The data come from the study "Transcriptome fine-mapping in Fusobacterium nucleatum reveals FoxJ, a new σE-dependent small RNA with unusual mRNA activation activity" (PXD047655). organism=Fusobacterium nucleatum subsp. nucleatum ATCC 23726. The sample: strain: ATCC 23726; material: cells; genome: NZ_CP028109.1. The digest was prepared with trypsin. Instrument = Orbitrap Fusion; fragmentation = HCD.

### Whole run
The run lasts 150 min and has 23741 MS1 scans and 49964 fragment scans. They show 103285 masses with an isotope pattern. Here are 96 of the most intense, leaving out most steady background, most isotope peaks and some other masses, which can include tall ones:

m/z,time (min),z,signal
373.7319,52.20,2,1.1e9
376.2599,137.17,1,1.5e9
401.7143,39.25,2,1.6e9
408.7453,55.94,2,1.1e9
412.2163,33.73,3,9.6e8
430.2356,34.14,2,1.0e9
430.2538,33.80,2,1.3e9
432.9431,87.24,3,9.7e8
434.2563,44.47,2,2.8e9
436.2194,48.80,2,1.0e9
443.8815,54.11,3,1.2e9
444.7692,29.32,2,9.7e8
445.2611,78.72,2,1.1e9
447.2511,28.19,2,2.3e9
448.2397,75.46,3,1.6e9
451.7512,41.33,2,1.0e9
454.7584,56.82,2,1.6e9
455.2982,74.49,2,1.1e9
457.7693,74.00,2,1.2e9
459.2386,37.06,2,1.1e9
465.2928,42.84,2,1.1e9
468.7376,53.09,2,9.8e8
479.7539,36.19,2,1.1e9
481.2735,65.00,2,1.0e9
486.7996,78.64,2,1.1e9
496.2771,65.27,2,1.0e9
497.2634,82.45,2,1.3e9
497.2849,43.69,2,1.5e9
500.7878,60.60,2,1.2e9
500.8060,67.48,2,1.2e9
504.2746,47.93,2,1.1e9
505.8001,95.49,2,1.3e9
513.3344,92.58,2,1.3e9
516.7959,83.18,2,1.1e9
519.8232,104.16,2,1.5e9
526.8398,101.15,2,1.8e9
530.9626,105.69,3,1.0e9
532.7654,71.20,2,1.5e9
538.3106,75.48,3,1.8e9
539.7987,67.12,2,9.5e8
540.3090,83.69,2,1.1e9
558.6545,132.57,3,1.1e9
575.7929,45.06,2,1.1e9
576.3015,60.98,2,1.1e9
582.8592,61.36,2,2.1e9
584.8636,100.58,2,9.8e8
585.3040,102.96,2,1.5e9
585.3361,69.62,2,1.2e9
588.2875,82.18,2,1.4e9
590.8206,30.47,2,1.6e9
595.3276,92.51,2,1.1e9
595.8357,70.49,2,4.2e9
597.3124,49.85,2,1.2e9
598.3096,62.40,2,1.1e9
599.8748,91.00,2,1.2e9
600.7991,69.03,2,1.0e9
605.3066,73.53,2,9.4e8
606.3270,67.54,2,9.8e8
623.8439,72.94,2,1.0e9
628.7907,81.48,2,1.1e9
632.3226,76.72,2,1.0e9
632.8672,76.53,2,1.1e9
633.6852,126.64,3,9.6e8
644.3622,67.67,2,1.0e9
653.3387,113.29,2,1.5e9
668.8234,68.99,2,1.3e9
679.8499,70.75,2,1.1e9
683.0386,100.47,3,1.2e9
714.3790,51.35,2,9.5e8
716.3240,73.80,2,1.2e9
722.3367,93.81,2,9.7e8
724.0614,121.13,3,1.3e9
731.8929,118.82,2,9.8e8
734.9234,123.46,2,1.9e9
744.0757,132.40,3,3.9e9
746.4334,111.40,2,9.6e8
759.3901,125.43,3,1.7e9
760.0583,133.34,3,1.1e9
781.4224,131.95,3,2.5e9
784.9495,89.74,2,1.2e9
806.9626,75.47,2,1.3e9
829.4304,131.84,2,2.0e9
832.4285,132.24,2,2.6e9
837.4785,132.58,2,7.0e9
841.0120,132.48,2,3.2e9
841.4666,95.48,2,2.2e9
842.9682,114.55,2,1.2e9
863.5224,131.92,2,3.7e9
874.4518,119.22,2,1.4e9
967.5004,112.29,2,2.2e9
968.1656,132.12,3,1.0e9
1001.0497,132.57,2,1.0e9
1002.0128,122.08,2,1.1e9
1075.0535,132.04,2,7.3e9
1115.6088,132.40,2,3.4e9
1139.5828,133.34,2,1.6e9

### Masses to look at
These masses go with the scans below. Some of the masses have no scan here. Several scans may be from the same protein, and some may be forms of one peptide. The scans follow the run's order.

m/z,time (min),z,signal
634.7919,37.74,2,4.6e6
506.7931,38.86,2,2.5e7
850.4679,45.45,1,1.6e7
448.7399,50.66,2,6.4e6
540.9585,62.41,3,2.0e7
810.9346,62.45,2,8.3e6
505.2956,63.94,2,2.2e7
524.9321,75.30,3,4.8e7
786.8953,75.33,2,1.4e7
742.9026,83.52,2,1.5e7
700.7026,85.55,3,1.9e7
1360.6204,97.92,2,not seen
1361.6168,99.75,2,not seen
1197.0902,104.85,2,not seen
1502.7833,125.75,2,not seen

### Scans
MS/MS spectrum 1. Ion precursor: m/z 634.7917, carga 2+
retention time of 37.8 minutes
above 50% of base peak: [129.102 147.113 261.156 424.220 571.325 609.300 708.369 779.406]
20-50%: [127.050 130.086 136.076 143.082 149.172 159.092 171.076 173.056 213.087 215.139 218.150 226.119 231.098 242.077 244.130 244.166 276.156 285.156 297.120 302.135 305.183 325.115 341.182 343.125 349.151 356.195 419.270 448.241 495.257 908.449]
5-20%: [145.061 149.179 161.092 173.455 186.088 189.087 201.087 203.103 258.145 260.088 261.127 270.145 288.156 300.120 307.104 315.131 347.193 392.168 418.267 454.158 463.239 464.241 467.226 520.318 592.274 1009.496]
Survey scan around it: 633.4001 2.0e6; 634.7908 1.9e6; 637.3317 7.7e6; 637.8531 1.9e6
Ions assigned: 779.406: y7+; 261.156: y2+; 129.102: y1-H2O+; 609.300: y5+; 147.113: y1+; 424.220: y3+; 708.369: y6+; 908.449: y8+; 173.056: b2+; 495.257: y4+; 285.156: int. AVN; 171.076: int. ST-H2O; 242.077: b3-H2O+; 136.076: imm(Y); 356.195: int. AVNA; 244.130: y2-NH3+; 130.086: y1-NH3+; 343.125: b4-H2O+; 302.135: int. TEA; 349.151: int. NAY; 213.087: int. TE-H2O; 231.098: int. TE; 186.088: int. NA; 260.088: b3+; 1009.496: y9+; 592.274: y5-NH3+; 145.061: a2+; 189.087: int. ST; 203.103: int. TE-CO; 161.092: int. ST-CO; 201.087: int. EA
Top candidate: GDSTEAVNAYNK
How sure: high
From: Receptor family ligand-binding protein (HMPREF0397_0475, D5RB90)

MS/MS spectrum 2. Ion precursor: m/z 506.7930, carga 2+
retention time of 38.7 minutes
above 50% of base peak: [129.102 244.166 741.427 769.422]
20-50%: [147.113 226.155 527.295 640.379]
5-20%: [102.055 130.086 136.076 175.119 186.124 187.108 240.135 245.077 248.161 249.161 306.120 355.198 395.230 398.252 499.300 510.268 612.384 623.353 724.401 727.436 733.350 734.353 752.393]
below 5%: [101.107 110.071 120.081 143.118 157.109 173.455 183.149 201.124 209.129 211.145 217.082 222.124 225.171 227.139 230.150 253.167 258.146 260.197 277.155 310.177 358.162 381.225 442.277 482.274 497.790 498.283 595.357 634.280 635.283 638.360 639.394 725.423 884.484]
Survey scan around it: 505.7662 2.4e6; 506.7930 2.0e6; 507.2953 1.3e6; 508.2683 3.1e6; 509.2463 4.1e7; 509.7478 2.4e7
Ions assigned: 769.422: b6+; 244.166: y2+; 741.427: a6+; 129.102: y1-H2O+; 527.295: b4+; 147.113: y1+; 640.379: b5+; 226.155: y2-H2O+; 130.086: y1-NH3+; 752.393: b6-NH3+; 355.198: y3-H2O+; 612.384: a5+; 499.300: a4+; 510.268: b4-NH3+; 102.055: imm(E); 398.252: b3+; 623.353: b5-NH3+; 101.107: imm(K); 227.139: y2-NH3+; 497.790: prec-H2O++; 253.167: b2-NH3+; 381.225: b3-NH3+; 498.283: prec-NH3++
Top candidate: RLQELEPK
How sure: high
From: Glycerophosphodiester phosphodiesterase family protein (glpQ2, D5RDJ7)

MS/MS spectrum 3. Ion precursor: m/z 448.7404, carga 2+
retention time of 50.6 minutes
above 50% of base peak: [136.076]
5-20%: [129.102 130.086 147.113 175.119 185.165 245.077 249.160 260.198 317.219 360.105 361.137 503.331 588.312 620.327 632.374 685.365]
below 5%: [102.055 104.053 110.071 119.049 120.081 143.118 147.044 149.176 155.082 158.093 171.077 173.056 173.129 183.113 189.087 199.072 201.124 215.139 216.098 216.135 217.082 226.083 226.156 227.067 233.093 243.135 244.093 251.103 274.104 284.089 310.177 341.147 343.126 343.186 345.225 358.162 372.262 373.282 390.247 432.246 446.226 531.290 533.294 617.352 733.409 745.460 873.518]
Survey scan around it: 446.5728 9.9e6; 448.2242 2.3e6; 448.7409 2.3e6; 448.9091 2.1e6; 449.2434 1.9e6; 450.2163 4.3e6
Ions assigned: 136.076: imm(Y); 249.160: a2+; 129.102: y1-H2O+; 147.113: y1+; 620.327: y6+; 317.219: y3+; 130.086: y1-NH3+; 260.198: y2+; 361.137: int. STN(deam)G; 733.409: y7+; 432.246: y4+; 199.072: int. TN(deam)-H2O; 189.087: int. ST; 217.082: int. TN(deam); 171.077: int. ST-H2O; 183.113: int. LS-H2O; 533.294: y5+; 274.104: int. TN(deam)G; 173.056: int. N(deam)G; 201.124: int. LS; 173.129: int. LS-CO
Top candidate: YLSTN(deam)GLK
How sure: high
From: Glycerophosphodiester phosphodiesterase family protein (glpQ2, D5RDJ7)

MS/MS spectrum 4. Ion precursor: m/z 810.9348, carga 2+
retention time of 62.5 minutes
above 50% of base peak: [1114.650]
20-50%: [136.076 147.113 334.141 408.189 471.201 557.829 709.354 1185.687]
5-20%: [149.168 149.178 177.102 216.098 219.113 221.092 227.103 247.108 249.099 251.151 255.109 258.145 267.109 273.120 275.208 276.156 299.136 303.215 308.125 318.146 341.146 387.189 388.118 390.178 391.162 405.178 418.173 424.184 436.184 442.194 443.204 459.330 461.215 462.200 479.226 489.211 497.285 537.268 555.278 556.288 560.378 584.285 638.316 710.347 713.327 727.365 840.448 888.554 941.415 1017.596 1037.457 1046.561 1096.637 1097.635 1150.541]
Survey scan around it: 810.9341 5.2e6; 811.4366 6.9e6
Ions assigned: 1114.650: y10+; 136.076: imm(Y); 1185.687: y11+; 408.189: a5+; 557.829: y10++; 147.113: y1+; 308.125: int. SGY; 418.173: b5-H2O+; 341.146: int. PEN; 255.109: b4-H2O+; 560.378: y5+; 275.208: y2+; 888.554: y8+; 436.184: b5+; 489.211: b6-H2O+; 459.330: y4+; 442.194: int. PENT; 216.098: b3+; 273.120: b4+; 1017.596: y9+; 555.278: int. PENTL; 1097.635: y10-H2O+ iso1; 1096.637: y10-H2O+
Top candidate: GASGYAPENTLTAIKK
How sure: high
From: Glycerophosphodiester phosphodiesterase family protein (glpQ2, D5RDJ7)

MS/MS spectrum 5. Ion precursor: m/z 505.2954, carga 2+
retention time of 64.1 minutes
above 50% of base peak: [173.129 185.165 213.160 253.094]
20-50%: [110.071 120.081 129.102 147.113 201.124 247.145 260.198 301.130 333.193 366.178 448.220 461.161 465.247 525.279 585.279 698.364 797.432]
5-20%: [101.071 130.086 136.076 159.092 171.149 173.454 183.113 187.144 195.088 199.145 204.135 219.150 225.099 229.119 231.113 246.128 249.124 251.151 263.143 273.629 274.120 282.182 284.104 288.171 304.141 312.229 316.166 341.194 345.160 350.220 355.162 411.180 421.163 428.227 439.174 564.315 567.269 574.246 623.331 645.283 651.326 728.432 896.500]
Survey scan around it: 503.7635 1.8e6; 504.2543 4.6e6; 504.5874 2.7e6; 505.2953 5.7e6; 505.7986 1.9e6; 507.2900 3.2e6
Ions assigned: 185.165: a2+; 213.160: b2+; 333.193: y2+; 585.279: y4+; 110.071: imm(H); 147.113: y1+; 129.102: y1-H2O+; 465.247: int. VIHD; 797.432: y6+; 366.178: int. IHD; 448.220: y3+; 698.364: y5+; 350.220: int. VIH; 130.086: y1-NH3+; 439.174: int. HDW; 312.229: b3+; 896.500: y7+; 567.269: y4-H2O+; 316.166: y2-NH3+; 159.092: imm(W)
Top candidate: IVVIHDWK
How sure: high
From: Glycerophosphodiester phosphodiesterase family protein (glpQ2, D5RDJ7)
Probable co-eluting peptide: YHC(cam)LAIDLPSHGK/3 at m/z 504.25, with 204.135: y2+; 301.130: b2+; 341.194: y3+; 428.227: y4+; 461.161: b3+; 525.279: y5+; 574.246: b4+; 645.283: b5+

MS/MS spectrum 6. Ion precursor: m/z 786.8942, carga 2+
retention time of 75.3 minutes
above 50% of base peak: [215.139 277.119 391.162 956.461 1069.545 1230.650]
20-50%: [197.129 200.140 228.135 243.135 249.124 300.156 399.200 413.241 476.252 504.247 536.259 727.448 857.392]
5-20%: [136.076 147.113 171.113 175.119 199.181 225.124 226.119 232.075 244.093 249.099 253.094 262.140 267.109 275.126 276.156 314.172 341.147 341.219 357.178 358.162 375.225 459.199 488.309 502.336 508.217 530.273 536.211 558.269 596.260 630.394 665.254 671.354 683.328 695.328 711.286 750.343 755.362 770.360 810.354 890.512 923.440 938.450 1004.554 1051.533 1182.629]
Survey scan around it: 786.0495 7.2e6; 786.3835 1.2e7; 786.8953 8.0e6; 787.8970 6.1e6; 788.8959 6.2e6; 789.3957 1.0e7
Ions assigned: 391.162: b3+; 277.119: b2+; 956.461: y8+; 1069.545: y9+; 857.392: y7+; 249.124: a2+; 399.200: y3+; 476.252: a4+; 536.259: y4+; 504.247: b4+; 770.360: y6+; 1182.629: y10+; 341.219: int. NII; 683.328: y5+; 147.113: y1+; 938.450: y8-H2O+; 262.140: y2+; 357.178: int. ENI; 459.199: int. SSFH; 1051.533: y9-H2O+
Top candidate: FENIIVSSFHHDK
How sure: high
From: Glycerophosphodiester phosphodiesterase family protein (glpQ2, D5RDJ7)

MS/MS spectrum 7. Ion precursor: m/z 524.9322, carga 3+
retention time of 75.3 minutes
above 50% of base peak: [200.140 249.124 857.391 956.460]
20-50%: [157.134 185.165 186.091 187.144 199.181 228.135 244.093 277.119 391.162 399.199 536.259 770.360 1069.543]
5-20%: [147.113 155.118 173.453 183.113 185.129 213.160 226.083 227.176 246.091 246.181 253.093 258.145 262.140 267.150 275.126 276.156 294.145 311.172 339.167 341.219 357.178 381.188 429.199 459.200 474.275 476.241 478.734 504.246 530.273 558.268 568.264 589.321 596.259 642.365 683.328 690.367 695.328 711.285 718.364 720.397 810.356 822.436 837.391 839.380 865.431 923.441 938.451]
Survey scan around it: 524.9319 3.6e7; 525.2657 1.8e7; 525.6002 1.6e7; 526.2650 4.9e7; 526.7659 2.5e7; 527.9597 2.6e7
The same neutral mass as scan 6, in a different charge state and at about the same time. The peaks in common include that scan's y2+, y3+, y4+, y5+, y6+, y7+, y8+ and y9+.
Ions assigned: 249.124: a2+; 200.140: int. NI-CO; 857.391: y7+; 956.460: y8+; 399.199: y3+; 277.119: b2+; 228.135: int. NI; 1069.543: y9+; 244.093: int. EN; 536.259: y4+; 391.162: b3+; 199.181: int. II-CO; 185.165: int. IV-CO; 770.360: y6+; 147.113: y1+; 253.093: int. HD; 357.178: int. ENI; 341.219: int. NII; 226.083: int. EN-H2O; 459.200: int. SSFH; 683.328: y5+; 262.140: y2+; 275.126: int. HH; 478.734: y8++; 227.176: int. II; 339.167: int. ENI-H2O; 429.199: y7++; 504.246: b4+; 381.188: y3-H2O+; 839.380: y7-H2O+; 213.160: int. IV; 938.451: y8-H2O+
Top candidate: FENIIVSSFHHDK
How sure: high
From: Glycerophosphodiester phosphodiesterase family protein (glpQ2, D5RDJ7)

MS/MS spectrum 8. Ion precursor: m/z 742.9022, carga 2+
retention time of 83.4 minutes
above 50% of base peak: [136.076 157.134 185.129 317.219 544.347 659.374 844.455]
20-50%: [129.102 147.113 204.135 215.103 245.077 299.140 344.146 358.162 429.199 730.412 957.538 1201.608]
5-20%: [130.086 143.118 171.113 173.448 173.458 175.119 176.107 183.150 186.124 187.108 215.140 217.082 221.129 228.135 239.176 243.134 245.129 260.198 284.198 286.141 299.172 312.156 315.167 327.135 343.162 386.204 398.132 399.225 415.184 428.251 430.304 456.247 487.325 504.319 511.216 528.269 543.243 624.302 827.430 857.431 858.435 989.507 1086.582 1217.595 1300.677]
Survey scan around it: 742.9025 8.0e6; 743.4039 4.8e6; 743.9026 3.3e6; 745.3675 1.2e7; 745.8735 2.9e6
Ions assigned: 185.129: b2+; 659.374: y7+; 844.455: y9+; 544.347: y6+; 317.219: y3+; 157.134: a2+; 204.135: y2+; 730.412: y8+; 129.102: y1-H2O+; 957.538: y10+; 245.077: int. DE; 1201.608: y12+; 358.162: int. DEI; 344.146: int. VDE; 215.103: int. VD; 147.113: y1+; 286.141: int. AVD; 399.225: b4+; 415.184: int. AVDE; 171.113: int. AV; 1086.582: y11+; 487.325: y5+; 827.430: y9-NH3+; 130.086: y1-NH3+; 228.135: int. IN; 284.198: b3+; 143.118: int. AV-CO; 215.140: int. EI-CO; 343.162: int. N(deam)GGI; 187.108: y2-NH3+; 528.269: b5+; 430.304: y4+; 186.124: y2-H2O+; 299.172: int. INA; 1300.677: y13+; 243.134: int. EI; 217.082: int. DE-CO
Top candidate: LAVDEINAN(deam)GGILGK
How sure: high
From: Receptor family ligand-binding protein (HMPREF0397_0475, D5RB90)

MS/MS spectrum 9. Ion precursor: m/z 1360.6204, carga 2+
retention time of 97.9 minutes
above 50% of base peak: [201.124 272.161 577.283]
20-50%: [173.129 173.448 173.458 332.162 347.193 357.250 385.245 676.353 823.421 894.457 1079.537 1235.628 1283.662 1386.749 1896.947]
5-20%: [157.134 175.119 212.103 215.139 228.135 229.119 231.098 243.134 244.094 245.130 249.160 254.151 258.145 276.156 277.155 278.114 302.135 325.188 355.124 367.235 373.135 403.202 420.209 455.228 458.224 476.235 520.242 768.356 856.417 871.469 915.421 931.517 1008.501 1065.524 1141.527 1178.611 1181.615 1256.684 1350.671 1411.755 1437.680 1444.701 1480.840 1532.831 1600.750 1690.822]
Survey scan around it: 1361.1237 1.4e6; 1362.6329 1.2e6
Ions assigned: 272.161: b3+; 577.283: y5+; 201.124: b2+; 676.353: y6+; 1079.537: y10+; 173.129: a2+; 823.421: y7+; 347.193: y3+; 894.457: y8+; 1235.628: y12+; 385.245: b4+; 332.162: int. IMS; 357.250: a4+; 1008.501: y9+; 258.145: y2-H2O+; 302.135: int. TEA; 1437.680: y14+; 276.156: y2+; 476.235: y4+; 367.235: b4-H2O+; 458.224: y4-H2O+; 228.135: int. GVA; 231.098: int. TE; 403.202: int. AIMS; 1600.750: y15+; 1178.611: y11+; 245.130: int. IM; 254.151: b3-H2O+
Top candidate: TVAIMSNNSSDYSDGVANAFVTEAEK
How sure: high
From: Receptor family ligand-binding protein (HMPREF0397_0475, D5RB90)

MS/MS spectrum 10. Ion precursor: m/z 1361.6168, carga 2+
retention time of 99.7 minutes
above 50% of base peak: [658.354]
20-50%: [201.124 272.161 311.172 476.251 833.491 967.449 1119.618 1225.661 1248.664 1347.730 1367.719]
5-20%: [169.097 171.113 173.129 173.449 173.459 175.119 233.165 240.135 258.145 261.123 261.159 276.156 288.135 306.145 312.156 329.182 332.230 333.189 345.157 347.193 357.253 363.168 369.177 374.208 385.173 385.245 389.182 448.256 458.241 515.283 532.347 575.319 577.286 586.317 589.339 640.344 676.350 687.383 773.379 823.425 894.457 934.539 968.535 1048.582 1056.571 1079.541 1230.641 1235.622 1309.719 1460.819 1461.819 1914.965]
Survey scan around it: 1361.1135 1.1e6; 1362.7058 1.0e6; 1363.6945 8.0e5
Ions assigned: 272.161: b3+; 201.124: b2+; 577.286: y5+; 173.129: a2+; 329.182: y3-H2O+; 258.145: y2-H2O+; 347.193: y3+; 1079.541: y10+; 676.350: y6+; 894.457: y8+; 385.245: b4+; 823.425: y7+; 1235.622: y12+; 276.156: y2+; 357.253: a4+
Top candidate: TVAIMSN(deam)NSSDYSDGVANAFVTEAEK picked at isotope +1
How sure: low
Other possibilities: TVAIMSNN(deam)SSDYSDGVANAFVTEAEK picked at isotope +1 [very low]; TVAIMSNNSSDYSDGVANAFVTEAEK picked at isotope +2 [very low]
From: Receptor family ligand-binding protein (HMPREF0397_0475, D5RB90)

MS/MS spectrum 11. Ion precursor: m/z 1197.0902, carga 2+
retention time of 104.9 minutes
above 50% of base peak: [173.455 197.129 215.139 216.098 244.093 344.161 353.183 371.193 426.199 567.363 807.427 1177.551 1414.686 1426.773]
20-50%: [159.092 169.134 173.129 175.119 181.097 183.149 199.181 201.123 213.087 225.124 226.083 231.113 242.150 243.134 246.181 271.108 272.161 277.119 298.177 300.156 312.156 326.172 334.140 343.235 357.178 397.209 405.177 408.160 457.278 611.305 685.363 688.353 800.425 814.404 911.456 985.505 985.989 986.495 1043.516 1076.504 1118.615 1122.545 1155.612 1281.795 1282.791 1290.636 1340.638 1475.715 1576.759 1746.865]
Ions assigned: 353.183: b3-H2O+; 215.139: a2+; 371.193: b3+; 1177.551: y10+; 1576.759: y14+; 1290.636: y11+; 343.235: y3+; 1076.504: y9+; 1475.715: y13+; 334.140: int. FEG; 246.181: y2+; 243.134: b2+; 814.404: y7+; 225.124: b2-H2O+; 685.363: y6+; 300.156: int. EGI; 405.177: int. QFE; 1746.865: y16+; 457.278: y4+; 272.161: int. GIT
Top candidate: EIQFEGITGQLTFDENNNPVK
How sure: high
From: Receptor family ligand-binding protein (HMPREF0397_0475, D5RB90)
Probable co-eluting peptide: M(ox)PYPDIAFTPDSSFPVTYAEK/2 at m/z 1196.56, with 408.160: b3+; 611.305: y5+; 807.427: y7+; 1340.638: y12+

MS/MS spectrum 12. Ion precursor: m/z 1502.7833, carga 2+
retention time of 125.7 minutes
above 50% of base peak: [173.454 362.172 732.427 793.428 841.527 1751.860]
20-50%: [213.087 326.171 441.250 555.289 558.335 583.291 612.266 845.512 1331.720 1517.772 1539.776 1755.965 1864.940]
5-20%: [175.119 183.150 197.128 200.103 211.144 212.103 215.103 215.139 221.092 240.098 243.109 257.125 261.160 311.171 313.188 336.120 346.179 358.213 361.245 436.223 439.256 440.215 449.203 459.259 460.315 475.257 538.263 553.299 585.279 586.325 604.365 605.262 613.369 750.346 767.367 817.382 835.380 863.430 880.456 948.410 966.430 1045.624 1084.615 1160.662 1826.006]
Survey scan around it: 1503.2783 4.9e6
Ions assigned: 1751.860: y15+; 841.527: y8+; 558.335: y5+; 326.171: int. PDI; 555.289: b5+; 1539.776: y13+; 1864.940: y16+; 441.250: b4+; 586.325: int. PDILF; 439.256: int. PDIL; 538.263: b5-NH3+; 767.367: b7+; 175.119: y1+; 750.346: b7-NH3+; 1084.615: y10+; 358.213: int. FIP; 863.430: b8-NH3+; 880.456: b8+; 440.215: int. NPDI; 313.188: b3+
Top candidate: IAQQNPDILFIPDYYEQDGLIAIQAR
How sure: fairly high
From: Receptor family ligand-binding protein (HMPREF0397_0475, D5RB90)
Probable co-eluting peptide: DVFIGSDTMLVAPVNIGDNSLIGAGSVITK/2 at m/z 1502.29, with 215.103: b2+; 361.245: y3+; 362.172: b3+; 460.315: y4+; 475.257: b4+; 604.365: y6+; 732.427: y8+; 835.380: b8+; 845.512: y9+; 966.430: b9+; 1045.624: y11+; 1331.720: y14+; 1826.006: y19+

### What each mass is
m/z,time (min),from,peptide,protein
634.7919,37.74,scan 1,GDSTEAVNAYNK,Receptor family ligand-binding protein (D5RB90)
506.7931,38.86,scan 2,RLQELEPK,glpQ2
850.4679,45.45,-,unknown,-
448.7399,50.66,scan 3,YLSTN(deam)GLK,glpQ2
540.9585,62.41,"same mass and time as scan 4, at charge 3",GASGYAPENTLTAIKK,glpQ2
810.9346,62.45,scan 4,GASGYAPENTLTAIKK,glpQ2
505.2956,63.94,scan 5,IVVIHDWK,glpQ2
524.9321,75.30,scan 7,FENIIVSSFHHDK,glpQ2
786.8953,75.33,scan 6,FENIIVSSFHHDK,glpQ2
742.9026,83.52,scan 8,LAVDEINAN(deam)GGILGK,Receptor family ligand-binding protein (D5RB90)
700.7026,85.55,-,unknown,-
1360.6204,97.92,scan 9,TVAIMSNNSSDYSDGVANAFVTEAEK,Receptor family ligand-binding protein (D5RB90)
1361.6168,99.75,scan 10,TVAIMSN(deam)NSSDYSDGVANAFVTEAEK picked at isotope +1 (uncertain),Receptor family ligand-binding protein (D5RB90)
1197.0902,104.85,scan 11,EIQFEGITGQLTFDENNNPVK,Receptor family ligand-binding protein (D5RB90)
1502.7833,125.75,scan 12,IAQQNPDILFIPDYYEQDGLIAIQAR,Receptor family ligand-binding protein (D5RB90)

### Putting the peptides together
- Scans 1, 8, 9, 10, 11 and 12: 5 peptides of Receptor family ligand-binding protein (HMPREF0397_0475, D5RB90). These scans cover residues 60-74, 85-96, 171-196, 221-246 and 343-363 of its 383 residues.
- Scans 2, 3, 4, 5, 6 and 7: 5 peptides of Glycerophosphodiester phosphodiesterase family protein (glpQ2, D5RDJ7). These scans cover residues 11-26, 47-54, 136-148, 151-158 and 175-182 of its 243 residues.